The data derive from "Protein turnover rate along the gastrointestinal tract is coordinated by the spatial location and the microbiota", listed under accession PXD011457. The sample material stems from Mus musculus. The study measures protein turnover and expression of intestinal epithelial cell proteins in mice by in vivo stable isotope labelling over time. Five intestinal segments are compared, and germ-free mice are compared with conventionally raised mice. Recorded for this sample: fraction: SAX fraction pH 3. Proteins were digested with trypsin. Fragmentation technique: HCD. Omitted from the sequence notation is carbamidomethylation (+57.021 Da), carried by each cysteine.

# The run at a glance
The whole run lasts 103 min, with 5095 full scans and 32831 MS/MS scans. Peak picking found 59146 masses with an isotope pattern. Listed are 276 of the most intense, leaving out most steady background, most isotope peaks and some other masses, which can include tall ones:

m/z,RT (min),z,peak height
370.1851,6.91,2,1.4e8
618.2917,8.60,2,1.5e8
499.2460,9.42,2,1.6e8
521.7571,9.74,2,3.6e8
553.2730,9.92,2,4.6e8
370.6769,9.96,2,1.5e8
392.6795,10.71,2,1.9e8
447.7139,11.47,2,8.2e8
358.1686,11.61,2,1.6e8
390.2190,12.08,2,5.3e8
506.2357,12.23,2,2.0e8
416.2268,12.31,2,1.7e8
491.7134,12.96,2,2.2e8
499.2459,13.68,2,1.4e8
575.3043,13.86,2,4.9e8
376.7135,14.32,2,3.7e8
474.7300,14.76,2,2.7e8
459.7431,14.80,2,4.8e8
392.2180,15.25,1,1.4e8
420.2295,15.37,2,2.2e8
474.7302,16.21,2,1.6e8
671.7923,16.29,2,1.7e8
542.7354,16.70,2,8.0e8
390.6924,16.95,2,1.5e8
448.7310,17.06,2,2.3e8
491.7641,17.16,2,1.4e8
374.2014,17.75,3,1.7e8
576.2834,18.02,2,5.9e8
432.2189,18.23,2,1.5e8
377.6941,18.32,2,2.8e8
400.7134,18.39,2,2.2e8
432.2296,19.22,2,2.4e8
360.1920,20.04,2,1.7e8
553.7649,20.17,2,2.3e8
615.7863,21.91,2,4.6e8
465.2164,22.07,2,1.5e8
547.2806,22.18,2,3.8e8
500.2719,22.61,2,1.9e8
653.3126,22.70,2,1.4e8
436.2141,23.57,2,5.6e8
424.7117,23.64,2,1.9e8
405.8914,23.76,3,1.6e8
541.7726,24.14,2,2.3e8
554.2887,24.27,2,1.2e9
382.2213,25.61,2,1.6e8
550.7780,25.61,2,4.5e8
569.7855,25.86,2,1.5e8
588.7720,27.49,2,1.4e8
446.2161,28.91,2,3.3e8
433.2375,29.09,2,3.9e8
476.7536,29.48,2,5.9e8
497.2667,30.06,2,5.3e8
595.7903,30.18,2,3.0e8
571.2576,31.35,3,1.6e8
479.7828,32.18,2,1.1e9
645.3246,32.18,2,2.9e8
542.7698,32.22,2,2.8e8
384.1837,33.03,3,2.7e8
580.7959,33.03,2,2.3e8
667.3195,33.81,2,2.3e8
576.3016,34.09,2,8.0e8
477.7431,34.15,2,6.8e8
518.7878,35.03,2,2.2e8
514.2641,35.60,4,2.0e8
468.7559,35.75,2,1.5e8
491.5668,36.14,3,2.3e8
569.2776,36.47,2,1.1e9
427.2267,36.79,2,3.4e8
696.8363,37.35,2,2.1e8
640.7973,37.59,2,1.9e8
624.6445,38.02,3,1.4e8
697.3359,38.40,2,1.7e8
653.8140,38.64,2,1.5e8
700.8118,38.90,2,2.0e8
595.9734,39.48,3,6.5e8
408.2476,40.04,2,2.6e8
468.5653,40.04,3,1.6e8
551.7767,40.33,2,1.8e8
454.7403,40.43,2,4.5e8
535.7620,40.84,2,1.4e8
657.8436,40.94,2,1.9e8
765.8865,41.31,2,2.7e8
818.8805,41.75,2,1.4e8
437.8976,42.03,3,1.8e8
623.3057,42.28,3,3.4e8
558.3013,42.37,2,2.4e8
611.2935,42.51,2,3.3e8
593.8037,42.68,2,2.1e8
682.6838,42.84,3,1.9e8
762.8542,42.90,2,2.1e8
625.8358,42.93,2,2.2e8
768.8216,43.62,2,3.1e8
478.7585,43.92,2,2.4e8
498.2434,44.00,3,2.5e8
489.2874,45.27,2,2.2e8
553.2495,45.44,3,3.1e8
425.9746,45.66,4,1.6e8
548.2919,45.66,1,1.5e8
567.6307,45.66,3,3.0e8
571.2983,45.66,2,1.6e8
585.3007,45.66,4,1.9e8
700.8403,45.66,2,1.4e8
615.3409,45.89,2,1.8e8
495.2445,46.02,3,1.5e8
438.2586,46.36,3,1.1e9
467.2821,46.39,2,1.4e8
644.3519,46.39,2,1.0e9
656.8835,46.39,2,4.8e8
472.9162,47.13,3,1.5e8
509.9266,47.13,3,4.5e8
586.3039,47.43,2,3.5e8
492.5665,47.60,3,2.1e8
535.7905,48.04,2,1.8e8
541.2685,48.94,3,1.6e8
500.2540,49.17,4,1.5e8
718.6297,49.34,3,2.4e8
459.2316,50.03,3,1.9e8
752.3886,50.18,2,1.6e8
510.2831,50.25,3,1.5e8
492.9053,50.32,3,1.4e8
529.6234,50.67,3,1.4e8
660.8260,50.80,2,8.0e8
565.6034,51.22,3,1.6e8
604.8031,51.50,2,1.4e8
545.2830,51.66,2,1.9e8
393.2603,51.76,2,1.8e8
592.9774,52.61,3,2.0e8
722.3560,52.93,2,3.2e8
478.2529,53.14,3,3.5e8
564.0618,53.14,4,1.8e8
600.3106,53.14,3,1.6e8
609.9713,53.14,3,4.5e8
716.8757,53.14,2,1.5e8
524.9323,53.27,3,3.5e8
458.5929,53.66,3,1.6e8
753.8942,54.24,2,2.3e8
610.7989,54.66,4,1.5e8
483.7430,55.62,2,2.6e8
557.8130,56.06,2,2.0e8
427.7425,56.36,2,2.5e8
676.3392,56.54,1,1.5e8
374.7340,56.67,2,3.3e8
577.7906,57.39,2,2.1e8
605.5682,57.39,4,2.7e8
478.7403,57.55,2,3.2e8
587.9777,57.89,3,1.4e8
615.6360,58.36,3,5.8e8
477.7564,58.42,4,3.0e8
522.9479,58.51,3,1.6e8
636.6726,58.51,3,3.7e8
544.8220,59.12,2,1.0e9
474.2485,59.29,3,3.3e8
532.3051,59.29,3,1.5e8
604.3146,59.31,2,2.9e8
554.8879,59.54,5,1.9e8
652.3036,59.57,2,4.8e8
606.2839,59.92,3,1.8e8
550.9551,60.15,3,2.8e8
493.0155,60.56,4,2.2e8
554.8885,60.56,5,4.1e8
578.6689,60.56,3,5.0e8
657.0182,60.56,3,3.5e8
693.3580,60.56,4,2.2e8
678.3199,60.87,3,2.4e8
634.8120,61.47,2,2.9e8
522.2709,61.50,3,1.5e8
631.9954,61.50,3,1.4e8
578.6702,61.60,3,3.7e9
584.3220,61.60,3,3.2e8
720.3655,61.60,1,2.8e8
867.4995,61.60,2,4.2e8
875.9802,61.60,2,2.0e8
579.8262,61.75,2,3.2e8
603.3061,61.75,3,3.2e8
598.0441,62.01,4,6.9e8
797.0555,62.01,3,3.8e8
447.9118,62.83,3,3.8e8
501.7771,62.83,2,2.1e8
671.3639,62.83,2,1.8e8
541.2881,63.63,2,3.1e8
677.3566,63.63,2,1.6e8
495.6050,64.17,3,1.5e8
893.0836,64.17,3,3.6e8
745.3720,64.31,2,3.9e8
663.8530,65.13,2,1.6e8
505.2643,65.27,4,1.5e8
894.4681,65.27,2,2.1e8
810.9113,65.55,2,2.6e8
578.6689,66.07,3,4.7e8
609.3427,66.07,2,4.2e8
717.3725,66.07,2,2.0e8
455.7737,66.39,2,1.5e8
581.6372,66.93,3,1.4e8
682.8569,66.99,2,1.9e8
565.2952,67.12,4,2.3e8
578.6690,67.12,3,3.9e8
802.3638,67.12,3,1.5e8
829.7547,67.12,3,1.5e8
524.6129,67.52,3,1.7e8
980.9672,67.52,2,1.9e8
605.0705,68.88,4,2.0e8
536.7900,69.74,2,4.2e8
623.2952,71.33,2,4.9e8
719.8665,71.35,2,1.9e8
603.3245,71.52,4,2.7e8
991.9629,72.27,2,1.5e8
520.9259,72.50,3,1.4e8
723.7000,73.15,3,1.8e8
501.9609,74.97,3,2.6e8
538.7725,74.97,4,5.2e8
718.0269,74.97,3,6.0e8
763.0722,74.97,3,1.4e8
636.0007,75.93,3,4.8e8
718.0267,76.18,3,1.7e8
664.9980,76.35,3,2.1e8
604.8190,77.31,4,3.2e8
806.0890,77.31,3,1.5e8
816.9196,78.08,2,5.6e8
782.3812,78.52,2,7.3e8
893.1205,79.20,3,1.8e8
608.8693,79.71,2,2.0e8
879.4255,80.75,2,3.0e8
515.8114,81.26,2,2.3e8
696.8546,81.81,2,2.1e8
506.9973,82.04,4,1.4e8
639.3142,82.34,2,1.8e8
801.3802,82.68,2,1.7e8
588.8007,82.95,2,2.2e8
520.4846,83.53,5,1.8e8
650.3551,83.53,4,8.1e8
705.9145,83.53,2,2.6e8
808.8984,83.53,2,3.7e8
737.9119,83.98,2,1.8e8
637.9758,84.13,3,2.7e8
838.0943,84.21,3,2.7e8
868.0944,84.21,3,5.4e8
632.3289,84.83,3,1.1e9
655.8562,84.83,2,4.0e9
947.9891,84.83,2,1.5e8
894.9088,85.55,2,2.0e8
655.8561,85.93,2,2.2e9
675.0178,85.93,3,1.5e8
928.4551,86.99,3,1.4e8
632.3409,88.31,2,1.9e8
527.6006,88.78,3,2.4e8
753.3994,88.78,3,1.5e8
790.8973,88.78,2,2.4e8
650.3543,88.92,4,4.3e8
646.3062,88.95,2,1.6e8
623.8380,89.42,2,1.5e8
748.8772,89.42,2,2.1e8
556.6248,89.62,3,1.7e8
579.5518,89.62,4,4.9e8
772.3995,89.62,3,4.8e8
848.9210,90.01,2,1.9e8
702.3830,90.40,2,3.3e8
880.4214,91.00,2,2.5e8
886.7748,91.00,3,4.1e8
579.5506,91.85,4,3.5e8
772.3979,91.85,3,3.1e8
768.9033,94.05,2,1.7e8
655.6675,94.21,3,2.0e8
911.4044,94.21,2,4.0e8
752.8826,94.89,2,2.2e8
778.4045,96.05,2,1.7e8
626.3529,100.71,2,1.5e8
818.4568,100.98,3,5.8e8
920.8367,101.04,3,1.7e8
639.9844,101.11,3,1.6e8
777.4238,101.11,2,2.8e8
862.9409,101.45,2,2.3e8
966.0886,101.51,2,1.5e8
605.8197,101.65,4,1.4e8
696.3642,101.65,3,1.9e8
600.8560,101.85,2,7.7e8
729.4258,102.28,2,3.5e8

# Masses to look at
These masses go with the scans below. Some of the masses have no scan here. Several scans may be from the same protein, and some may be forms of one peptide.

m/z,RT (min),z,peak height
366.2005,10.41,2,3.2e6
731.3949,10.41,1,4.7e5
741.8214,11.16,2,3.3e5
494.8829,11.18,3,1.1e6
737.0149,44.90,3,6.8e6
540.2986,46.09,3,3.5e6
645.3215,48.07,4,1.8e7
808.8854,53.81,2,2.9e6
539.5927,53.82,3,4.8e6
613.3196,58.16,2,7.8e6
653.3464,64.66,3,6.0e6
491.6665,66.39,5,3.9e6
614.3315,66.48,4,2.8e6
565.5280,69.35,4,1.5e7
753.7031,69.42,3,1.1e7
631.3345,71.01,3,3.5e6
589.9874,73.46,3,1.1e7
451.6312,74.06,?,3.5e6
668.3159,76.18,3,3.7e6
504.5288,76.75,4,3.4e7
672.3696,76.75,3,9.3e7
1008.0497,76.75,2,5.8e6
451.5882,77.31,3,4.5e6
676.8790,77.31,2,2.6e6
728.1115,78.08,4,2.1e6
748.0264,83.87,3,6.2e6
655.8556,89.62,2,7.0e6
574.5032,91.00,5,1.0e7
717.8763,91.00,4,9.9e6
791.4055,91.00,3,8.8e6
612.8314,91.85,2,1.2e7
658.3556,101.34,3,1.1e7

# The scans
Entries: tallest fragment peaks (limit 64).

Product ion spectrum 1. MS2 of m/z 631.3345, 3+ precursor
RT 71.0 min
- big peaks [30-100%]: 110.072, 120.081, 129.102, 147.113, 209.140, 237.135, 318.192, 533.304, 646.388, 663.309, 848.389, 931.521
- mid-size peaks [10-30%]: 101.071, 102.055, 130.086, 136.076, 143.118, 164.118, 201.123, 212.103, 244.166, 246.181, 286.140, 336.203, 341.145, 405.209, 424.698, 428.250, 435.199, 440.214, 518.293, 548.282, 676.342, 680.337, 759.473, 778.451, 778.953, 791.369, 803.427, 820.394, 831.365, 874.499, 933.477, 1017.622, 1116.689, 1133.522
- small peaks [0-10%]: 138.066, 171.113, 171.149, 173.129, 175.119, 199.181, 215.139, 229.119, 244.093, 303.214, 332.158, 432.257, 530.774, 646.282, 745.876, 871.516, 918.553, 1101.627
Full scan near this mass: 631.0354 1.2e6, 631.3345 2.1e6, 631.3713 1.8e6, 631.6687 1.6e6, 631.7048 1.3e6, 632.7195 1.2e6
Call: RYDLDQGLGDLLTERK
Confidence in the match: 99%
Source protein: E3 ubiquitin-protein ligase BRE1A (Rnf20, Q5DTM8)
Labelled peaks: 101.071: Imm-Q; 102.055: Imm-E; 129.102: y1-H2O+; 130.086: y1-NH3+; 136.076: Imm-Y; 143.118: GL-CO internal; 147.113: y1+; 171.113: GL internal; 201.123: DL-CO internal; 215.139: LT internal; 229.119: DL internal; 244.093: DQ internal; 286.140: LGD internal; 303.214: y2+; 332.158: b5++; 424.698: b7++; 432.257: y3+; 435.199: b3+; 533.304: y4+; 548.282: b4+; 646.282: b5-NH3+; 646.388: y5+; 663.309: b5+; 759.473: y6+; 791.369: b6+; 820.394: a7+; 831.365: b7-NH3+; 848.389: b7+; 874.499: y7+; 931.521: y8+; 1101.627: y10+; 1133.522: b10+

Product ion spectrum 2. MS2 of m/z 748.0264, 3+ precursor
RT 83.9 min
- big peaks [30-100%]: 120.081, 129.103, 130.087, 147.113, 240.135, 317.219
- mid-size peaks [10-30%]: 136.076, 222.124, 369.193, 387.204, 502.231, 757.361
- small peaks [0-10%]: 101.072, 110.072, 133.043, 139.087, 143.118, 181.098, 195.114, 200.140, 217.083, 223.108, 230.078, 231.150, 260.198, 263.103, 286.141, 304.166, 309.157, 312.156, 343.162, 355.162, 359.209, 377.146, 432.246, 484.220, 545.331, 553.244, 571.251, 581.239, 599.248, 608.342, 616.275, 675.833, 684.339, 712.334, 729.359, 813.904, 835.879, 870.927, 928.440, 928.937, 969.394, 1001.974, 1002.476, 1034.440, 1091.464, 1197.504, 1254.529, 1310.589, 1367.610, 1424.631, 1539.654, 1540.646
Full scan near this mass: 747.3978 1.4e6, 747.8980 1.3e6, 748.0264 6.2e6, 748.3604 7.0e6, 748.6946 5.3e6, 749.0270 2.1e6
Call: [Gln->pyro-Glu]-QKFDNLYCCRESILDGLK
Confidence in the match: 99%
Source protein: Putative adenosylhomocysteinase 3 (Ahcyl2, Q68FL4) (or a close relative)
Labelled peaks: 101.072: Imm-Q; 120.081: Imm-F; 129.103: y1-H2O+; 130.087: y1-NH3+; 133.043: Imm-C(cam); 136.076: Imm-Y; 147.113: y1+; 217.083: ES internal; 222.124: b2-H2O+; 223.108: b2-NH3+; 230.078: DN internal; 240.135: b2+; 260.198: y2+; 263.103: FD internal; 286.141: LDG internal; 317.219: y3+; 343.162: DNL internal; 359.209: a3+; 369.193: b3-H2O+; 377.146: FDN internal; 387.204: b3+; 432.246: y4+; 484.220: b4-H2O+; 502.231: b4+; 545.331: y5+; 599.248: b5-NH3+; 616.275: b5+; 675.833: y11++; 712.334: b6-NH3+; 729.359: b6+; 757.361: y12++; 813.904: y13++; 870.927: y14++; 928.440: y15++; 928.937: y15++ 13C; 1001.974: y16++; 1002.476: y16++ 13C; 1034.440: b8-H2O+

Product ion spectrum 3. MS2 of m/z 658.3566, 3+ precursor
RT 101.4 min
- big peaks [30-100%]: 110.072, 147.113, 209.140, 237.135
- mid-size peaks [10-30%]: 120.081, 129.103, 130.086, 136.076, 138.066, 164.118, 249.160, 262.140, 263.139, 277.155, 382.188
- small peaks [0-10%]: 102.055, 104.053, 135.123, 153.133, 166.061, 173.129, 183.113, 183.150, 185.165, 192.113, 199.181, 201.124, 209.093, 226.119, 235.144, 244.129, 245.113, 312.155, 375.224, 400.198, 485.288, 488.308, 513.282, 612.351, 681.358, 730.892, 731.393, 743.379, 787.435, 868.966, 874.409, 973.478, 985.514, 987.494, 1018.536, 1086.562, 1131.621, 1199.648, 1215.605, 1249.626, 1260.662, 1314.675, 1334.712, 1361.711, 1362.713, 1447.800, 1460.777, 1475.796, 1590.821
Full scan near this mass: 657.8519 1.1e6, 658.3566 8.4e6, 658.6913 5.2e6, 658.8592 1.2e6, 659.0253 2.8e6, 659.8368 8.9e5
Call: HVYLVTELMRGGELLDK
Confidence in the match: 99%
Source protein: Ribosomal protein S6 kinase alpha-1 (Rps6ka1, P18653)
Labelled peaks: 102.055: Imm-E; 104.053: Imm-M; 110.072: Imm-H; 129.103: y1-H2O+; 130.086: y1-NH3+; 136.076: Imm-Y; 147.113: y1+; 173.129: VT-CO internal; 183.113: VT-H2O internal; 201.124: VT internal; 209.140: a2+; 235.144: VY-CO internal; 237.135: b2+; 244.129: y2-H2O+; 245.113: y2-NH3+; 249.160: YL-CO internal; 262.140: y2+; 263.139: VY internal; 277.155: YL internal; 375.224: y3+; 382.188: b3-H2O+; 400.198: b3+; 485.288: a4+; 488.308: y4+; 513.282: b4+; 612.351: b5+; 681.358: y12++; 730.892: y13++; 731.393: y7+; 743.379: b13++; 787.435: y14++; 868.966: y15++; 1018.536: y9+; 1086.562: b9+; 1131.621: y10+; 1260.662: y11+; 1361.711: y12+; 1362.713: y12+ 13C; 1460.777: y13+

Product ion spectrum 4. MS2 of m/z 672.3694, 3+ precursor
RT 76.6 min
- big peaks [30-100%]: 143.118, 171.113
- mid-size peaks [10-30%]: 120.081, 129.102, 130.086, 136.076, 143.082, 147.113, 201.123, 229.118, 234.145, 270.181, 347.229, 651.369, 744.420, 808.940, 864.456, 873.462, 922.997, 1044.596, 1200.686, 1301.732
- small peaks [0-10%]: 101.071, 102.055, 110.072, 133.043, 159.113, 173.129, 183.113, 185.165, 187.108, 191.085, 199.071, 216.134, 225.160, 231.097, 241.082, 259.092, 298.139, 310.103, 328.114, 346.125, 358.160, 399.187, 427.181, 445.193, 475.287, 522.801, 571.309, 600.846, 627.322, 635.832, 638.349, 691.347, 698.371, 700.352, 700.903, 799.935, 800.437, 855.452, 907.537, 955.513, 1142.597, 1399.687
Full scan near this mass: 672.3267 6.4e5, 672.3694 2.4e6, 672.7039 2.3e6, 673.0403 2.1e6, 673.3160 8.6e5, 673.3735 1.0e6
Call: GIVEESVTGVHRLYQLSK
Confidence in the match: 99%
Source protein: Putative adenosylhomocysteinase 3 (Ahcyl2, Q68FL4) (or a close relative)
Labelled peaks: 101.071: Imm-Q; 102.055: Imm-E; 110.072: Imm-H; 129.102: y1-H2O+; 130.086: y1-NH3+; 136.076: Imm-Y; 143.118: a2+; 147.113: y1+; 159.113: SV-CO internal; 171.113: b2+; 173.129: VT-CO internal; 183.113: VT-H2O internal; 187.108: SV internal; 201.123: VT internal; 216.134: y2-H2O+; 229.118: VE internal; 231.097: EE-CO internal; 234.145: y2+; 241.082: EE-H2O internal; 259.092: EE internal; 270.181: b3+; 328.114: EES-H2O internal; 346.125: EES internal; 347.229: y3+; 358.160: VEE internal; 445.193: VEES internal; 475.287: y4+; 522.801: y8++; 600.846: y10++; 638.349: y5+; 651.369: y11++; 700.903: y12++; 744.420: y13++; 799.935: y14-H2O++; 800.437: y14-H2O++ 13C; 808.940: y14++; 864.456: y15-H2O++; 873.462: y15++; 907.537: y7+; 922.997: y16++; 1044.596: y8+; 1200.686: y10+; 1301.732: y11+

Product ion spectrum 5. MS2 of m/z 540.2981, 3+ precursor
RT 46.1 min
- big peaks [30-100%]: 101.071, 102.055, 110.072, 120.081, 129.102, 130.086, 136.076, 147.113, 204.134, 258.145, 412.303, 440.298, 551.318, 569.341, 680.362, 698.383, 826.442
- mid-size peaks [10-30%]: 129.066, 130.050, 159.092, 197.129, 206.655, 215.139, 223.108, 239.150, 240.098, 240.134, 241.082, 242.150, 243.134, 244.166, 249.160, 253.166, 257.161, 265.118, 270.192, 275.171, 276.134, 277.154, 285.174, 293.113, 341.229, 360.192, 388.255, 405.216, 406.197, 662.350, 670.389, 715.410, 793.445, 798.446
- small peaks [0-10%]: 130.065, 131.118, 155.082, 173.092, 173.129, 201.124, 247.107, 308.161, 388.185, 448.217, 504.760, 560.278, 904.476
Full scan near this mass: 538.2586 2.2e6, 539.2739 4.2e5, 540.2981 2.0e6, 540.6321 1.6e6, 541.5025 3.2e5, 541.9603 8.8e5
Call: IRAVEEQIEYLQK
Confidence in the match: 99%
Source protein: E3 ubiquitin-protein ligase BRE1A (Rnf20, Q5DTM8)
Labelled peaks: 101.071: Imm-Q; 102.055: Imm-E; 129.102: y1-H2O+; 130.086: y1-NH3+; 136.076: Imm-Y; 147.113: y1+; 215.139: IE-CO internal; 242.150: QI internal; 243.134: IE internal; 249.160: YL-CO internal; 253.166: b2-NH3+; 257.161: y2-H2O+; 258.145: y2-NH3+; 265.118: EY-CO internal; 270.192: b2+; 275.171: y2+; 277.154: YL internal; 285.174: b5++; 293.113: EY internal; 341.229: b3+; 388.185: IEY-H2O internal; 388.255: y3+; 405.216: b7-NH3++; 406.197: IEY internal; 412.303: a4+; 440.298: b4+; 551.318: y4+; 569.341: b5+; 662.350: y5-H2O+; 670.389: a6+; 680.362: y5+; 698.383: b6+; 793.445: y6+; 798.446: a7+; 826.442: b7+; 904.476: y7-NH3+

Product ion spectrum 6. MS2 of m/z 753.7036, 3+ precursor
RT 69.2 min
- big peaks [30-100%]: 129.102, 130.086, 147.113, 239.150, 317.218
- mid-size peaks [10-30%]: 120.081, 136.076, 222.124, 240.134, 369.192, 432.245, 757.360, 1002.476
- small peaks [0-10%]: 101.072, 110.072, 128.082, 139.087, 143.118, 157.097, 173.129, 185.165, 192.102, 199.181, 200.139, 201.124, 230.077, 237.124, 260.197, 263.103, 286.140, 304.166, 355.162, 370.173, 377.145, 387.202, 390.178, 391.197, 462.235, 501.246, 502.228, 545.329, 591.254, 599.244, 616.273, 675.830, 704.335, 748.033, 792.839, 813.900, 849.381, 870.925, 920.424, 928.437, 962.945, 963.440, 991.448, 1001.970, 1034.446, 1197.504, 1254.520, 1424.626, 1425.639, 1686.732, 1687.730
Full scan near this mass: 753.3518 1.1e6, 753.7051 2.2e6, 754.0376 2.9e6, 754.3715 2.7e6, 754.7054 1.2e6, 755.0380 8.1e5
Relative to scan 2, this peptide measures about 17.03 Da heavier. The peaks in common include that scan's y4+, y5+, y11++, y12++, y13++, y14++, y15++ and y16++.
Call: QKFDNLYCCRESILDGLK
Confidence in the match: 99%
Source protein: Putative adenosylhomocysteinase 3 (Ahcyl2, Q68FL4) (or a close relative)
Labelled peaks: 101.072: a1+; 120.081: b2-H2O++; 129.102: y1-H2O+; 130.086: y1-NH3+; 136.076: Imm-Y; 147.113: y1+; 173.129: SI-CO internal; 201.124: SI internal; 230.077: DN internal; 239.150: b2-H2O+; 240.134: b2-NH3+; 260.197: y2+; 263.103: FD internal; 286.140: LDG internal; 317.218: y3+; 377.145: FDN internal; 387.202: b3-NH3+; 391.197: KFD internal; 432.245: y4+; 501.246: b4-H2O+; 502.228: b4-NH3+; 545.329: y5+; 616.273: b5-NH3+; 675.830: y11++; 748.033: precursor-NH3+++; 757.360: y12++; 792.839: b12-NH3++; 813.900: y13++; 849.381: b13-NH3++; 870.925: y14++; 928.437: y15++; 962.945: b15-H2O++; 963.440: b15-H2O++ 13C; 991.448: b16-H2O++; 1001.970: y16++; 1002.476: y16++ 13C

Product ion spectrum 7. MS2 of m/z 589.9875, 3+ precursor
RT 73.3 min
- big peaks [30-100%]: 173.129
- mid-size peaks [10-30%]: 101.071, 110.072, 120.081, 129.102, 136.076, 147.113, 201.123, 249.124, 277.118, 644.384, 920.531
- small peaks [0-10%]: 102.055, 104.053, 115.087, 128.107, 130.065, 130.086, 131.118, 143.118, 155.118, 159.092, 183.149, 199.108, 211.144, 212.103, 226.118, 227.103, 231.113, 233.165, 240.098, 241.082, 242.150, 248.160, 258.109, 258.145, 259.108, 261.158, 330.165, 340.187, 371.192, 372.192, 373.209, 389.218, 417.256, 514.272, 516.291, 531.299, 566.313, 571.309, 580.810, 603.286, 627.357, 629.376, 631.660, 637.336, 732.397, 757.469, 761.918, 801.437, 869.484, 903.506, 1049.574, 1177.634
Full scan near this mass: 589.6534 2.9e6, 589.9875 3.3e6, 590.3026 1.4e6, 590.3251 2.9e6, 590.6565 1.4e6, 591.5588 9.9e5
Call: TVEFLQEYIINRNK picked at isotope +1
Confidence in the match: 99%
Source protein: A-kinase anchor protein 8 (Akap8, Q9DBR0)
Labelled peaks: 101.071: Imm-Q; 102.055: Imm-E; 120.081: Imm-F; 129.102: y1-H2O+; 130.086: y1-NH3+; 136.076: Imm-Y; 147.113: y1+; 173.129: a2+; 201.123: b2+; 240.098: QE-H2O internal; 242.150: LQ internal; 249.124: EF-CO internal; 258.109: QE internal; 259.108: EF-H2O internal; 261.158: y2+; 277.118: EF internal; 330.165: b3+; 371.192: LQE internal; 389.218: FLQ internal; 417.256: y3+; 514.272: y4-NH3+; 516.291: y8-H2O++; 531.299: y4+; 580.810: y9-NH3++; 627.357: y5-NH3+; 644.384: y5+; 757.469: y6+; 903.506: y7-NH3+; 920.531: y7+; 1049.574: y8+; 1177.634: y9+

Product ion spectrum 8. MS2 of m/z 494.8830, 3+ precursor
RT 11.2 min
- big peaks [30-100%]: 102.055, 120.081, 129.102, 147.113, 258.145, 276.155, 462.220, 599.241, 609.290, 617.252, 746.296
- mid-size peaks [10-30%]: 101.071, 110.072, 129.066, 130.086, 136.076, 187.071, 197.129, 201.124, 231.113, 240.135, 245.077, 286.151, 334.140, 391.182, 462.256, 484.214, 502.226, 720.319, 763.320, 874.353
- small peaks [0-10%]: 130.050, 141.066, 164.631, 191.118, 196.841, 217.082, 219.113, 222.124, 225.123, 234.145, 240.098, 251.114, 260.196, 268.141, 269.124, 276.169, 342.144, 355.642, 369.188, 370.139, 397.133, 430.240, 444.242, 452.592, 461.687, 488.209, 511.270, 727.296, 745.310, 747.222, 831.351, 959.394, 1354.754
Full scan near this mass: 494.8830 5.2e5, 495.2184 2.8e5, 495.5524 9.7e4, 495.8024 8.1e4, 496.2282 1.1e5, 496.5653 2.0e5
Call: ERTDDEQFADEK
Confidence in the match: 99%
Source protein: Calcium-binding protein 39-like (Cab39l, Q9DB16)
Labelled peaks: 101.071: Imm-Q; 102.055: a1+; 120.081: Imm-F; 129.102: y1-H2O+; 130.086: y1-NH3+; 147.113: y1+; 187.071: AD internal; 191.118: FA-CO internal; 217.082: TD internal; 219.113: FA internal; 245.077: DE internal; 258.145: y2-H2O+; 268.141: b2-H2O+; 269.124: b2-NH3+; 276.155: y2+; 286.151: b2+; 334.140: FAD internal; 369.188: b3-H2O+; 391.182: y3+; 462.220: y4+; 484.214: b4-H2O+; 488.209: RTDD internal; 502.226: b4+; 609.290: y5+; 617.252: b5+; 720.319: y6-NH3+; 746.296: b6+; 874.353: b7+

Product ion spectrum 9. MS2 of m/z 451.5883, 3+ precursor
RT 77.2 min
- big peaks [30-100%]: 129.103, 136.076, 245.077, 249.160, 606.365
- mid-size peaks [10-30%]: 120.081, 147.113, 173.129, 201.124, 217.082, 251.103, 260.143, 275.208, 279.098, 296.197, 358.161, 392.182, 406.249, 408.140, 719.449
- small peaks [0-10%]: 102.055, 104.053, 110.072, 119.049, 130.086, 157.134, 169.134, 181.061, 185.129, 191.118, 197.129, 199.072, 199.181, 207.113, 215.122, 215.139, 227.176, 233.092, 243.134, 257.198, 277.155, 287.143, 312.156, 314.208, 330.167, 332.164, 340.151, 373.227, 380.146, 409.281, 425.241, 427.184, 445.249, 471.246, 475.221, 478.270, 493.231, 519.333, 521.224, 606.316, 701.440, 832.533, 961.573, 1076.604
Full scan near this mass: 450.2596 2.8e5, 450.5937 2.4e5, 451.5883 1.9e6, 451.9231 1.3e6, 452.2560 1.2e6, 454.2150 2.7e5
Call: LYDEIISLMKK
Confidence in the match: 99%
Source protein: Lysosomal acid lipase/cholesteryl ester hydrolase (Lipa, Q9Z0M5)
Labelled peaks: 102.055: Imm-E; 104.053: Imm-M; 129.103: y1-H2O+; 130.086: y1-NH3+; 136.076: Imm-Y; 147.113: y1+; 173.129: IS-CO internal; 199.181: II-CO internal; 201.124: IS internal; 215.139: EI-CO internal; 217.082: DE-CO internal; 227.176: II internal; 243.134: EI internal; 245.077: DE internal; 249.160: a2+; 251.103: YD-CO internal; 257.198: y2-H2O+; 260.143: MK internal; 275.208: y2+; 277.155: b2+; 279.098: YD internal; 296.197: IIS-H2O internal; 314.208: IIS internal; 332.164: SLM internal; 340.151: DEI-H2O internal; 358.161: DEI internal; 373.227: LMK internal; 392.182: b3+; 406.249: y3+; 408.140: YDE internal; 445.249: ISLM internal; 471.246: DEII internal; 493.231: a4+; 519.333: y4+; 521.224: b4+; 606.365: y5+; 701.440: y6-H2O+; 719.449: y6+; 832.533: y7+; 961.573: y8+; 1076.604: y9+

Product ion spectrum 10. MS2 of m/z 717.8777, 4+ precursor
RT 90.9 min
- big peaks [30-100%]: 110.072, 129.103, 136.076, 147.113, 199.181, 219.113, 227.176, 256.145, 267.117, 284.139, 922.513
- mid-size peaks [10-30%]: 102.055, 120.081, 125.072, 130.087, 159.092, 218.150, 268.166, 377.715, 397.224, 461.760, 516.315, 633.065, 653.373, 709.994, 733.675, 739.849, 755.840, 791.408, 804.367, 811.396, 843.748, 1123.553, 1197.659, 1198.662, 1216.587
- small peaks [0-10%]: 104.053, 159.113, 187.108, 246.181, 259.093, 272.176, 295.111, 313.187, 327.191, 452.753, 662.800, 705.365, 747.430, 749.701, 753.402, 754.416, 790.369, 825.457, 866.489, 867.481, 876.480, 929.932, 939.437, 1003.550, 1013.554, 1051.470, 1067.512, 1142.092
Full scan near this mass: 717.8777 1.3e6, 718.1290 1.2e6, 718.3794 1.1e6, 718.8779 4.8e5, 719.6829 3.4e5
Call: LLLPWLEARIHEGCEEPATHNALAK
Confidence in the match: 90%
Source protein: Clathrin heavy chain 1 (Cltc, Q68FD5)
Labelled peaks: 102.055: Imm-E; 110.072: Imm-H; 129.103: y1-H2O+; 130.087: y1-NH3+; 147.113: y1+; 159.092: Imm-W; 199.181: a2+; 218.150: y2+; 227.176: b2+; 256.145: PW-CO internal; 259.093: EE internal; 284.139: PW internal; 327.191: y6++; 377.715: y7++; 397.224: LPW internal; 452.753: y9-H2O++; 461.760: y9++; 516.315: y5+; 633.065: y22++++; 653.373: y6+; 753.402: PWLEAR internal; 754.416: y7+; 811.396: y21+++; 825.457: y8+; 843.748: y22+++; 922.513: y9+; 1123.553: y20++; 1216.587: y21++

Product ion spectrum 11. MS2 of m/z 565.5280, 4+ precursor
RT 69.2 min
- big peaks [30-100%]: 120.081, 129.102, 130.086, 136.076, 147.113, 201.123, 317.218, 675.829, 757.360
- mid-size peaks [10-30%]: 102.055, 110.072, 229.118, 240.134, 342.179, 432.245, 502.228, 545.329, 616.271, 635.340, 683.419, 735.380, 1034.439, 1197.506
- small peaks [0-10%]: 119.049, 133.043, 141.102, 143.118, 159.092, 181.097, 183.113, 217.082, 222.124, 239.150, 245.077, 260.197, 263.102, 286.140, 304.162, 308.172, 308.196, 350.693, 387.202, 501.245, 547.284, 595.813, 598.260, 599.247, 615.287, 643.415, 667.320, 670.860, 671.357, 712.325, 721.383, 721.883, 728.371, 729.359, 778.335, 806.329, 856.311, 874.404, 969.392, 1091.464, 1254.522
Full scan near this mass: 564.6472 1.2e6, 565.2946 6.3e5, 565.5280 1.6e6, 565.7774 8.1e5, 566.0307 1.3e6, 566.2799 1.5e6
The same neutral mass as scan 6, at another charge and at about the same time. Recurring here: scan 6's y1+, y2+, y3+, y4+, y5+, y11++ and y12++.
Call: QKFDNLYCCRESILDGLK
Confidence in the match: 90%
Source protein: Putative adenosylhomocysteinase 3 (Ahcyl2, Q68FL4) (or a close relative)
Labelled peaks: 102.055: Imm-E; 120.081: b2-H2O++; 129.102: y1-H2O+; 130.086: y1-NH3+; 133.043: Imm-C(cam); 136.076: Imm-Y; 147.113: y1+; 183.113: SI-H2O internal; 201.123: SI internal; 217.082: ES internal; 229.118: LD internal; 239.150: b2-H2O+; 240.134: b2-NH3+; 260.197: y2+; 263.102: FD internal; 286.140: LDG internal; 317.218: y3+; 387.202: b3-NH3+; 432.245: y4+; 501.245: b4-H2O+; 502.228: b4-NH3+; 545.329: y5+; 595.813: y10++; 615.287: b5-H2O+; 616.271: b5-NH3+; 667.320: y11-NH3++; 675.829: y11++; 728.371: b6-H2O+; 729.359: b6-NH3+; 757.360: y12++

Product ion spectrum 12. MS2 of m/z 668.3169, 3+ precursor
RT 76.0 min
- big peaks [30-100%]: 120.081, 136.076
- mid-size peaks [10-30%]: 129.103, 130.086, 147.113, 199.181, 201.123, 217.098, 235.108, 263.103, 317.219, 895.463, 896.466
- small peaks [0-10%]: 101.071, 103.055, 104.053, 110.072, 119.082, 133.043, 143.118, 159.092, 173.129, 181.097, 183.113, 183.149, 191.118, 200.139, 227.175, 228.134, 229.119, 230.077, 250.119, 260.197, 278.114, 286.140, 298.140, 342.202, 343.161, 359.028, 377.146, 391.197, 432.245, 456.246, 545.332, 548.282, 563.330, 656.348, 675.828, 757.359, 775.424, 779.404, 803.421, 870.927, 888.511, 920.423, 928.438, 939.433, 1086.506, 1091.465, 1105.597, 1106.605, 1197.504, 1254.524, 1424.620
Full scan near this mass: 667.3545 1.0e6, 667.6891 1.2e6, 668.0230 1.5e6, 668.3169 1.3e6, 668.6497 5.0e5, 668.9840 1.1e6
Against scan 11, the neutral mass is about 256.15 Da lighter. Shared peaks include that scan's y1+, y2+, y3+, y4+, y5+, y11++ and y12++.
Call: FDNLYCCRESILDGLK
Confidence in the match: 99%
Source protein: Putative adenosylhomocysteinase 3 (Ahcyl2, Q68FL4) (or a close relative)
Labelled peaks: 120.081: Imm-F; 129.103: y1-H2O+; 130.086: y1-NH3+; 133.043: Imm-C(cam); 136.076: Imm-Y; 147.113: y1+; 173.129: SI-CO internal; 183.113: SI-H2O internal; 199.181: IL-CO internal; 200.139: NL-CO internal; 201.123: SI internal; 227.175: IL internal; 228.134: NL internal; 229.119: LD internal; 230.077: DN internal; 235.108: a2+; 260.197: y2+; 263.103: b2+; 286.140: LDG internal; 317.219: y3+; 342.202: ILD internal; 343.161: DNL internal; 377.146: b3+; 391.197: NLY internal; 432.245: y4+; 545.332: y5+; 675.828: y11++; 757.359: y12++; 870.927: y14++; 928.438: y15++

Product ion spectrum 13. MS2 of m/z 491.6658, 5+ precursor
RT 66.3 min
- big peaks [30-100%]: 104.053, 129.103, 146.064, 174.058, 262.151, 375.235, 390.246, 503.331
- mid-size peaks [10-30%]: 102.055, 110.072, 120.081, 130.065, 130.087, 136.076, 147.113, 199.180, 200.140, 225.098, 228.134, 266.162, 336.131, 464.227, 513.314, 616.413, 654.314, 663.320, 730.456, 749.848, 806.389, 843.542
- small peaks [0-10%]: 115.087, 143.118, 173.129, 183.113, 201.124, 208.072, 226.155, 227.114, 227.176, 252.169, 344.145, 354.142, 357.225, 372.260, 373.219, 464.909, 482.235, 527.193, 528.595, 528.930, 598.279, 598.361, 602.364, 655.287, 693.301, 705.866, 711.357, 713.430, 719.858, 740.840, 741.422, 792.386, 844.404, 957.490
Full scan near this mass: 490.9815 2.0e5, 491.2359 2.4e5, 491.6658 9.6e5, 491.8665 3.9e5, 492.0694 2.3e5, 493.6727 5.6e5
Call: [Acetyl]-MESHKPSTSKDDLILNIISRK
Confidence in the match: 99%
Source protein: Transmembrane protein 126A (Tmem126a, Q9D8Y1)
Labelled peaks: 102.055: Imm-E; 104.053: Imm-M; 110.072: Imm-H; 129.103: y1-H2O+; 130.087: y1-NH3+; 146.064: a1+; 147.113: y1+; 173.129: IS-CO internal; 174.058: b1+; 183.113: IS-H2O internal; 199.180: LI-CO internal; 200.140: LN-CO internal; 201.124: IS internal; 225.098: SH internal; 226.155: KP internal; 227.176: LI internal; 228.134: LN internal; 252.169: y4++; 266.162: HK internal; 336.131: ESH-H2O internal; 344.145: DDL internal; 354.142: ESH internal; 357.225: ISR internal; 373.219: y3-NH3+; 390.246: y3+; 482.235: ESHK internal; 503.331: y4+; 527.193: b4+; 616.413: y5+; 655.287: b5+; 693.301: b12++; 713.430: y6-NH3+; 730.456: y6+; 740.840: b13-H2O++; 749.848: b13++; 806.389: b14++; 843.542: y7+

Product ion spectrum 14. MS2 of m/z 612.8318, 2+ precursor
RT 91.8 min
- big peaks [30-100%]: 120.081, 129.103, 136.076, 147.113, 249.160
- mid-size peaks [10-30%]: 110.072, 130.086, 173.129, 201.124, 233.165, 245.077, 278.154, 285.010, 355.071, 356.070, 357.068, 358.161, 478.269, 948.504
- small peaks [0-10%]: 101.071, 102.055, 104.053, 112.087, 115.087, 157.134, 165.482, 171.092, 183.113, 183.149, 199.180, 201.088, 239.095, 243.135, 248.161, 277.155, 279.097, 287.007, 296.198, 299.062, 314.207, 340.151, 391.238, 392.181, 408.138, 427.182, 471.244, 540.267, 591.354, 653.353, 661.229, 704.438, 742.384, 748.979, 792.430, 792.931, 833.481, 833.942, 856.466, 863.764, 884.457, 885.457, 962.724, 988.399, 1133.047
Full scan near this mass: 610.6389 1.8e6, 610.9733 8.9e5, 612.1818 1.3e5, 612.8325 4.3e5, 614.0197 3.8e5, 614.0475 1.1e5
Relative to scan 9, this peptide measures about 128.09 Da lighter. Recurring here: that scan's b2+, b3+ and y1+. Moved by the same mass: scan 9's y3+ to 278.154 (y2+ here), y4+ to 391.238 (y3+ here), y5+ to 478.269 (y4+ here), y6+ to 591.354 (y5+ here), y7+ to 704.438 (y6+ here).
Call: LYDEIISLMK
Confidence in the match: 99%
Source protein: Lysosomal acid lipase/cholesteryl ester hydrolase (Lipa, Q9Z0M5)
Labelled peaks: 102.055: Imm-E; 104.053: Imm-M; 129.103: y1-H2O+; 130.086: y1-NH3+; 136.076: Imm-Y; 147.113: y1+; 173.129: IS-CO internal; 183.113: IS-H2O internal; 201.124: IS internal; 243.135: EI internal; 245.077: DE internal; 249.160: a2+; 277.155: b2+; 278.154: y2+; 279.097: YD internal; 296.198: IIS-H2O internal; 314.207: IIS internal; 340.151: DEI-H2O internal; 358.161: DEI internal; 391.238: y3+; 392.181: b3+; 408.138: YDE internal; 471.244: DEII internal; 478.269: y4+; 591.354: y5+; 704.438: y6+; 833.481: y7+; 948.504: y8+

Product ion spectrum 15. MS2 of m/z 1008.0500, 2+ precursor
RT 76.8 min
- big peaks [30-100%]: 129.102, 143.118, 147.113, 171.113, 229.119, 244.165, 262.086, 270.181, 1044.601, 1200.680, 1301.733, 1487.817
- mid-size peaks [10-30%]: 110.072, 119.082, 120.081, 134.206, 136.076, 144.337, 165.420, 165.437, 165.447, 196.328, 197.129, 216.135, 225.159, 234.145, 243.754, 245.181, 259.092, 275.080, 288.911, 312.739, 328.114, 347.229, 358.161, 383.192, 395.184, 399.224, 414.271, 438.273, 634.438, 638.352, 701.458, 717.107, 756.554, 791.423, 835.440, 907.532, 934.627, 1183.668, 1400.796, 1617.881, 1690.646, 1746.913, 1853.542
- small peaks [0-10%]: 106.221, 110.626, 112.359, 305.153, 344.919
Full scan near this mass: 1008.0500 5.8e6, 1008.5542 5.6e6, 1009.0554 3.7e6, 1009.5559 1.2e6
The same neutral mass as scan 4, in a different charge state and at about the same time. Shared peaks include that scan's y1+, y2+, y3+, y5+, y7+, y8+, y10+ and y11+.
Call: GIVEESVTGVHRLYQLSK
Confidence in the match: 99%
Source protein: Putative adenosylhomocysteinase 3 (Ahcyl2, Q68FL4) (or a close relative)
Labelled peaks: 110.072: Imm-H; 129.102: y1-H2O+; 136.076: Imm-Y; 143.118: a2+; 147.113: y1+; 171.113: b2+; 216.135: y2-H2O+; 229.119: VE internal; 234.145: y2+; 259.092: EE internal; 270.181: b3+; 347.229: y3+; 358.161: VEE internal; 399.224: b4+; 638.352: y5+; 907.532: y7+; 1044.601: y8+; 1183.668: y10-NH3+; 1200.680: y10+; 1301.733: y11+; 1400.796: y12+

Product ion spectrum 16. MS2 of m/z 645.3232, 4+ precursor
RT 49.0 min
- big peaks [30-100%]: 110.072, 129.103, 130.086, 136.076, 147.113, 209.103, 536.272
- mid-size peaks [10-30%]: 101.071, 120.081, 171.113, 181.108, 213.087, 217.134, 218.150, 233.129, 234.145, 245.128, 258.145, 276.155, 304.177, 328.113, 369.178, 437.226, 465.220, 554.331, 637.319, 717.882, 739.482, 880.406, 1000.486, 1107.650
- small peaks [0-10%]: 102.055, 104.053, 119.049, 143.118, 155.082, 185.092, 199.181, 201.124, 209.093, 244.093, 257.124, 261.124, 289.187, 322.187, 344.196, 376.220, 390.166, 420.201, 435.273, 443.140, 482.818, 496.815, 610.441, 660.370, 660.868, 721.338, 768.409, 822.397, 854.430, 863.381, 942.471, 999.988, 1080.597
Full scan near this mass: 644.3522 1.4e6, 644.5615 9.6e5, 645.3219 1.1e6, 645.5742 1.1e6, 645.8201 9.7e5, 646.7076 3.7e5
Call: LRVKIEPGVDPDDTYNETPYEK
Confidence in the match: 99%
Source protein: Aminopeptidase B (Rnpep, Q8VCT3)
Labelled peaks: 102.055: Imm-E; 129.103: y1-H2O+; 130.086: y1-NH3+; 136.076: Imm-Y; 147.113: y1+; 258.145: y2-H2O+; 276.155: y2+; 328.113: DPD internal; 369.178: PGVD internal; 390.166: PYE internal; 443.140: DPDD internal; 496.815: b9++; 536.272: y4+; 554.331: b10++; 610.441: b5+; 637.319: y5+; 660.370: b12++; 660.868: b12++ 13C; 717.882: b13++; 739.482: b6+; 768.409: b14++; 822.397: y21+++; 863.381: y7-NH3+; 880.406: y7+; 1107.650: b10+

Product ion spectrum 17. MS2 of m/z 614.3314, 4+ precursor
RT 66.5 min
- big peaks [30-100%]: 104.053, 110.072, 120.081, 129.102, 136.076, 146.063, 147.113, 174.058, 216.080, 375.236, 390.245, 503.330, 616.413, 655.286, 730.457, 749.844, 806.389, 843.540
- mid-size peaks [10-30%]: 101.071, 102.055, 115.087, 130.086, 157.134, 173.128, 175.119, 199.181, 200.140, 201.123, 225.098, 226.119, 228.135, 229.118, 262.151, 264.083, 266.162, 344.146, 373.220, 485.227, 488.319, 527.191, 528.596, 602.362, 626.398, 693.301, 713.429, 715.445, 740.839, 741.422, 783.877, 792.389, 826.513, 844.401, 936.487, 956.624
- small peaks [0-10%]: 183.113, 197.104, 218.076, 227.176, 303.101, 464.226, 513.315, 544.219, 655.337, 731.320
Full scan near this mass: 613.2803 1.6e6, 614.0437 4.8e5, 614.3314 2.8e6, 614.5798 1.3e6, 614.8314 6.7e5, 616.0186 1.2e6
Same neutral mass as scan 13, in a different charge state and at about the same time. Shared peaks include scan 13's b13++, b14++, y1+, y3+, y4+, y5+, y6+ and y7+.
Call: [Acetyl]-MESHKPSTSKDDLILNIISRK
Confidence in the match: 99%
Source protein: Transmembrane protein 126A (Tmem126a, Q9D8Y1)
Labelled peaks: 102.055: Imm-E; 104.053: Imm-M; 110.072: Imm-H; 129.102: y1-H2O+; 130.086: y1-NH3+; 146.063: a1+; 147.113: y1+; 173.128: IS-CO internal; 174.058: b1+; 183.113: IS-H2O internal; 197.104: SH-CO internal; 199.181: LI-CO internal; 200.140: LN-CO internal; 201.123: IS internal; 225.098: SH internal; 227.176: LI internal; 228.135: LN internal; 229.118: DL internal; 266.162: HK internal; 303.101: b2+; 344.146: DDL internal; 373.220: y3-NH3+; 390.245: y3+; 503.330: y4+; 527.191: b4+; 616.413: y5+; 655.286: b5+; 693.301: b12++; 713.429: y6-NH3+; 730.457: y6+; 740.839: b13-H2O++; 749.844: b13++; 806.389: b14++; 826.513: y7-NH3+; 843.540: y7+; 956.624: y8+

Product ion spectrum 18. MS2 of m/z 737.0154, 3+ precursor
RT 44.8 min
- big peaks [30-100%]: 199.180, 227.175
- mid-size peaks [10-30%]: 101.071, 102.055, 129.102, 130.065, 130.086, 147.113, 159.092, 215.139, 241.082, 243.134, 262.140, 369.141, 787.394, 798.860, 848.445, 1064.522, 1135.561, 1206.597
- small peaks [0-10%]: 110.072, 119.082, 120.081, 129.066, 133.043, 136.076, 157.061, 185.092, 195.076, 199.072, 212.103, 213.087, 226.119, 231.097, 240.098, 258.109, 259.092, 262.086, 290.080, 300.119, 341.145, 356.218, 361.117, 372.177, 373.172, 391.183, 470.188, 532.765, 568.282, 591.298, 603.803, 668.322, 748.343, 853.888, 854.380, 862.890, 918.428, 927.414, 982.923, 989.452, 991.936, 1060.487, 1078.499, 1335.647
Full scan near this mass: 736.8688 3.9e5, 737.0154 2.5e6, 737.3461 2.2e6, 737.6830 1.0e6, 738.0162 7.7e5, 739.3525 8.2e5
Call: LLEEQTCEAASETRSIEDK
Confidence in the match: 99%
Source protein: A-kinase anchor protein 8 (Akap8, Q9DBR0)
Labelled peaks: 101.071: Imm-Q; 102.055: Imm-E; 129.102: y1-H2O+; 130.086: y1-NH3+; 133.043: Imm-C(cam); 147.113: y1+; 199.180: a2+; 213.087: ET-H2O internal; 215.139: LE-CO internal; 227.175: b2+; 231.097: ET internal; 240.098: EQ-H2O internal; 241.082: EE-H2O internal; 243.134: LE internal; 258.109: EQ internal; 259.092: EE internal; 262.086: TC internal; 262.140: y2+; 290.080: CE internal; 356.218: b3+; 361.117: CEA internal; 372.177: LEE internal; 373.172: y3-H2O+; 391.183: y3+; 532.765: y9++; 568.282: y10++; 591.298: y5+; 603.803: y11++; 668.322: y12++; 748.343: y13++; 798.860: y14++; 848.445: y7+; 853.888: y15-H2O++; 854.380: y15-NH3++; 862.890: y15++; 927.414: y16++; 982.923: y17-H2O++; 991.936: y17++; 1064.522: y9+; 1135.561: y10+; 1206.597: y11+; 1335.647: y12+

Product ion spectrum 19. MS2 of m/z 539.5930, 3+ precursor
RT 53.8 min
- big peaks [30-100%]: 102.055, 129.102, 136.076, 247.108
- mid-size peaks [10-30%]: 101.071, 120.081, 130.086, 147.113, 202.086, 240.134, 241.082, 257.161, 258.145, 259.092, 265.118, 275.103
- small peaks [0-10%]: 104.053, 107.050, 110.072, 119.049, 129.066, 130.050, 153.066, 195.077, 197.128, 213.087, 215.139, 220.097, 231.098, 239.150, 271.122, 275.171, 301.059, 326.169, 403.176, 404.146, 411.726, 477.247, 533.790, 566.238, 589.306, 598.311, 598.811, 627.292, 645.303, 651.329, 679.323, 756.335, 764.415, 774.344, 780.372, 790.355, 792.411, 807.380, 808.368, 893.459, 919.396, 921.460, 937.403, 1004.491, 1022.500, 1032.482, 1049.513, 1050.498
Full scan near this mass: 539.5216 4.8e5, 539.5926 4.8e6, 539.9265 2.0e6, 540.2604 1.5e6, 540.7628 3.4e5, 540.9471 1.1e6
Call: EYEEIMRDYIQK
Confidence in the match: 99%
Source protein: Nucleolar transcription factor 1 (Ubtf, P25976)
Labelled peaks: 101.071: Imm-Q; 102.055: a1+; 104.053: Imm-M; 129.102: y1-H2O+; 130.086: y1-NH3+; 136.076: Imm-Y; 147.113: y1+; 231.098: EE-CO internal; 241.082: EE-H2O internal; 257.161: y2-H2O+; 258.145: y2-NH3+; 259.092: EE internal; 265.118: a2+; 275.103: b2-H2O+; 275.171: y2+; 403.176: MRD internal; 404.146: b3-H2O+; 411.726: y6++; 477.247: y7++; 533.790: y8++; 566.238: MRDY internal; 589.306: y9-H2O++; 598.311: y9++; 598.811: y9++ 13C

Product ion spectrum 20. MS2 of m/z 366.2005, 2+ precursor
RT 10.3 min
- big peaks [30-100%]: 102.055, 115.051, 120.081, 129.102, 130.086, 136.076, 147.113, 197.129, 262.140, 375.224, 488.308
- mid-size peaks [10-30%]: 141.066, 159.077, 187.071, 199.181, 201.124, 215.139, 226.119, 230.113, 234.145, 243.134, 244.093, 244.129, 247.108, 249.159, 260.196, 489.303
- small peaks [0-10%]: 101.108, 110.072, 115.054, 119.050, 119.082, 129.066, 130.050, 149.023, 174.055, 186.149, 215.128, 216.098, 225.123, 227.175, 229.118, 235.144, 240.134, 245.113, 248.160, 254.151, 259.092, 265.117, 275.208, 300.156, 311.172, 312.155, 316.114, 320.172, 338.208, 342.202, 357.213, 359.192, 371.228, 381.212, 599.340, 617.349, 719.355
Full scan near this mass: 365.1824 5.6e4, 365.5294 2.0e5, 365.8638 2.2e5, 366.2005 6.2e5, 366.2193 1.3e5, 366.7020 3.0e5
Compared with scan 3, the neutral mass is about 1241.66 Da lighter. Shared peaks include that scan's y1+, y2+, y3+ and y4+.
Call: GGELLDK
Confidence in the match: 95%
Source protein: Ribosomal protein S6 kinase alpha-1 (Rps6ka1, P18653) (or a close relative)
Labelled peaks: 101.108: Imm-K; 102.055: Imm-E; 115.051: b2+; 129.102: y1-H2O+; 130.086: y1-NH3+; 147.113: y1+; 159.077: GE-CO internal; 187.071: GE internal; 199.181: LL-CO internal; 201.124: LD-CO internal; 215.139: EL-CO internal; 216.098: a3+; 225.123: EL-H2O internal; 227.175: LL internal; 229.118: LD internal; 243.134: EL internal; 244.093: b3+; 244.129: y2-H2O+; 245.113: y2-NH3+; 262.140: y2+; 300.156: GEL internal; 342.202: LLD internal; 357.213: y3-H2O+; 375.224: y3+; 488.308: y4+; 599.340: y5-H2O+; 617.349: y5+

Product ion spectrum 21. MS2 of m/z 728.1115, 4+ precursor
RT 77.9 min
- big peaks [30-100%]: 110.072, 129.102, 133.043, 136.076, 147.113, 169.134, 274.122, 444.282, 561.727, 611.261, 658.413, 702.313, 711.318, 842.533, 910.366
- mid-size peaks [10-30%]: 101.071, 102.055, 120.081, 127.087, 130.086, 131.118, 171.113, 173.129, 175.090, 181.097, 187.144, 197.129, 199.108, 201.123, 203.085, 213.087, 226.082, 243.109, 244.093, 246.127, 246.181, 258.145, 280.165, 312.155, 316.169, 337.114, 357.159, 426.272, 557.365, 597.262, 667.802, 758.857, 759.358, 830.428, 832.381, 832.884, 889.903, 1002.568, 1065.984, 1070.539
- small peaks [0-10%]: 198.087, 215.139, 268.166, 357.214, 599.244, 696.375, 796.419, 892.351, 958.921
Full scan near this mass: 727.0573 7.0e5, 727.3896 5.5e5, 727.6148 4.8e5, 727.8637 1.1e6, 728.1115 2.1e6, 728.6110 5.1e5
Call: LCGHMSSHPDVLSLENQCLATLPTVK picked at isotope +2
Confidence in the match: 95%
Source protein: Telomerase protein component 1 (Tep1, P97499)
Labelled peaks: 101.071: Imm-Q; 102.055: Imm-E; 110.072: Imm-H; 129.102: y1-H2O+; 130.086: y1-NH3+; 133.043: Imm-C(cam); 147.113: y1+; 171.113: PT-CO internal; 173.129: LS-CO internal; 181.097: PT-H2O internal; 187.144: TL-CO internal; 197.129: TL-H2O internal; 199.108: PT internal; 201.123: LS internal; 213.087: PD internal; 215.139: TL internal; 226.082: EN-H2O internal; 243.109: NQ internal; 244.093: EN internal; 246.127: a2+; 246.181: y2+; 274.122: b2+; 312.155: PDV internal; 426.272: y4-H2O+; 444.282: y4+; 557.365: y5+; 561.727: b10++; 599.244: b5+; 611.261: b11++; 658.413: y6+; 667.802: b12++; 702.313: b13-H2O++; 711.318: b13++; 758.857: b14-H2O++; 759.358: b14-H2O++ 13C; 832.381: b15++; 832.884: b15++ 13C; 842.533: y8+; 892.351: b8-H2O+; 910.366: b8+; 1002.568: y9+

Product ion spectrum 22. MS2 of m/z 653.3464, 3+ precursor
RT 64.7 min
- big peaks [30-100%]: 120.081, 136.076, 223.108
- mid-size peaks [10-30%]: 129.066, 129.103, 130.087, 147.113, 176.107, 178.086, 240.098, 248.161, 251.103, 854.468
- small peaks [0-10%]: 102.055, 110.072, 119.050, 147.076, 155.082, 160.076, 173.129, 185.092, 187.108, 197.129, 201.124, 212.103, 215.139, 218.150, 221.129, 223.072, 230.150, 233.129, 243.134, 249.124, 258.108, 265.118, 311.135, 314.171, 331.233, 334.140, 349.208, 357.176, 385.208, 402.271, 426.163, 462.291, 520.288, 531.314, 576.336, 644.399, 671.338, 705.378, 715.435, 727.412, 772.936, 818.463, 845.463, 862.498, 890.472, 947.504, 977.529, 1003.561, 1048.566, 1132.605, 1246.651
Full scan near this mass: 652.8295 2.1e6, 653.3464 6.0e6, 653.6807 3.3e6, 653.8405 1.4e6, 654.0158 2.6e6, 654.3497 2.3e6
Call: SYYTVRQLELENLTTK
Confidence in the match: 99%
Source protein: Tyrosine-protein phosphatase non-receptor type 1 (Ptpn1, P35821)
Labelled peaks: 102.055: Imm-E; 129.103: y1-H2O+; 130.087: y1-NH3+; 136.076: Imm-Y; 147.113: y1+; 173.129: TV-CO internal; 197.129: LT-H2O internal; 201.124: TV internal; 215.139: LT internal; 223.108: a2+; 230.150: y2-H2O+; 243.134: LE internal; 248.161: y2+; 251.103: b2+; 265.118: YT internal; 349.208: y3+; 357.176: LEN internal; 462.291: y4+; 520.288: YTVR internal; 576.336: y5+; 705.378: y6+; 772.936: y13++; 818.463: y7+; 845.463: y14-H2O++; 854.468: y14++; 947.504: y8+

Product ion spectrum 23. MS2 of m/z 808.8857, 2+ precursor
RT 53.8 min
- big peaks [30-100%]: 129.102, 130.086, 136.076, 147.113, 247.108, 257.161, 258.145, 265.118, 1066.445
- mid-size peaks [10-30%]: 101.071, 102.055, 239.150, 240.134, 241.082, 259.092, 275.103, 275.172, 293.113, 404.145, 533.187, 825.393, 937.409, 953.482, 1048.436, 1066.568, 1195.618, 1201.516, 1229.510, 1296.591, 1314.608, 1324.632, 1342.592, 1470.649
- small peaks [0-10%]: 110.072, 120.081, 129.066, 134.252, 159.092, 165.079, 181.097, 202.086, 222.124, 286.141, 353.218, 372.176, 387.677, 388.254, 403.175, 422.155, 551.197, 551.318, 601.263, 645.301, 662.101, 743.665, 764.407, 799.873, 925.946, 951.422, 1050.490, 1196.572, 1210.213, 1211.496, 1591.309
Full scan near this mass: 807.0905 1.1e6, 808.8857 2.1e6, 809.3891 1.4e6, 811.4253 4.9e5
Call: EYEEIMRDYIQK
Confidence in the match: 99%
Source protein: Nucleolar transcription factor 1 (Ubtf, P25976)
Labelled peaks: 101.071: Imm-Q; 102.055: a1+; 129.102: y1-H2O+; 130.086: y1-NH3+; 136.076: Imm-Y; 147.113: y1+; 241.082: EE-H2O internal; 257.161: y2-H2O+; 258.145: y2-NH3+; 259.092: EE internal; 265.118: a2+; 275.103: b2-H2O+; 275.172: y2+; 293.113: b2+; 372.176: EEI internal; 388.254: y3+; 403.175: MRD internal; 404.145: b3-H2O+; 422.155: b3+; 533.187: b4-H2O+; 551.197: b4+; 551.318: y4+; 799.873: precursor-H2O++; 951.422: b7+; 953.482: y7+; 1048.436: b8-H2O+; 1066.445: b8+; 1066.568: y8+; 1195.618: y9+; 1201.516: a9+; 1211.496: b9-H2O+; 1229.510: b9+; 1342.592: b10+; 1470.649: b11+

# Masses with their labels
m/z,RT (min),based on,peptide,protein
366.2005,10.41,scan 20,GGELLDK,Rps6ka1 (or a close relative)
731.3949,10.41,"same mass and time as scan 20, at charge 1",GGELLDK,Rps6ka1 (or a close relative)
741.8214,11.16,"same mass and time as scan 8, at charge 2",ERTDDEQFADEK,Cab39l
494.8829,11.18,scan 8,ERTDDEQFADEK,Cab39l
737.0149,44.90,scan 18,LLEEQTCEAASETRSIEDK,Akap8
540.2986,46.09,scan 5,IRAVEEQIEYLQK,Rnf20
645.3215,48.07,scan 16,LRVKIEPGVDPDDTYNETPYEK,Rnpep
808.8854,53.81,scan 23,EYEEIMRDYIQK,Ubtf
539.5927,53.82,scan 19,EYEEIMRDYIQK,Ubtf
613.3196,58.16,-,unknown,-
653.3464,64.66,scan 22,SYYTVRQLELENLTTK,Ptpn1
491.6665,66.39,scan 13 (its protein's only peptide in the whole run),[Acetyl]-MESHKPSTSKDDLILNIISRK,Tmem126a (rests on one peptide)
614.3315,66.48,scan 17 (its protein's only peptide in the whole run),[Acetyl]-MESHKPSTSKDDLILNIISRK,Tmem126a (rests on one peptide)
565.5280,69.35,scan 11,QKFDNLYCCRESILDGLK,Ahcyl2 (or a close relative)
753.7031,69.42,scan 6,QKFDNLYCCRESILDGLK,Ahcyl2 (or a close relative)
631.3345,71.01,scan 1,RYDLDQGLGDLLTERK,Rnf20
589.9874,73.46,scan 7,TVEFLQEYIINRNK picked at isotope +1,Akap8
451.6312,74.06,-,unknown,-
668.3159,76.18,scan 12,FDNLYCCRESILDGLK,Ahcyl2 (or a close relative)
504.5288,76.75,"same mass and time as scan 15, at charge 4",GIVEESVTGVHRLYQLSK,Ahcyl2 (or a close relative)
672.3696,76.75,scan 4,GIVEESVTGVHRLYQLSK,Ahcyl2 (or a close relative)
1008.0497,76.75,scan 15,GIVEESVTGVHRLYQLSK,Ahcyl2 (or a close relative)
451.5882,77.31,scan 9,LYDEIISLMKK,Lipa
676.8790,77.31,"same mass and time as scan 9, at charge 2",LYDEIISLMKK,Lipa
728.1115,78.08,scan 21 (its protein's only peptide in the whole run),LCGHMSSHPDVLSLENQCLATLPTVK picked at isotope +2,Tep1 (rests on one peptide)
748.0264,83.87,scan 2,[Gln->pyro-Glu]-QKFDNLYCCRESILDGLK,Ahcyl2 (or a close relative)
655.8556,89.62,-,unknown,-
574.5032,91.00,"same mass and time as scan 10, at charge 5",LLLPWLEARIHEGCEEPATHNALAK,Cltc
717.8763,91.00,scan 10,LLLPWLEARIHEGCEEPATHNALAK,Cltc
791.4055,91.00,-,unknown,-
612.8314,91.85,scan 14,LYDEIISLMK,Lipa
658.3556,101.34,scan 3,HVYLVTELMRGGELLDK,Rps6ka1

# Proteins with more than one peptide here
- Scans 1 and 5: 2 peptides of E3 ubiquitin-protein ligase BRE1A (Rnf20, Q5DTM8). These scans cover residues 110-125 and 702-714 of its 973 residues.
- Scans 2, 4, 6, 11, 12 and 15: 3 peptides of Putative adenosylhomocysteinase 3 (Ahcyl2, Q68FL4). These scans cover residues 333-350 and 368-385 of its 613 residues. Each could also come from a close relative.
- Scans 3 and 20: 2 peptides of Ribosomal protein S6 kinase alpha-1 (Rps6ka1, P18653). These scans cover residues 473-489 of its 724 residues. 1 of the peptides could also come from a close relative.
- Scans 7 and 18: 2 peptides of A-kinase anchor protein 8 (Akap8, Q9DBR0). These scans cover residues 426-439 and 620-638 of its 687 residues.
- Scans 9 and 14: 2 peptides of Lysosomal acid lipase/cholesteryl ester hydrolase (Lipa, Q9Z0M5). These scans cover residues 385-395 of its 397 residues.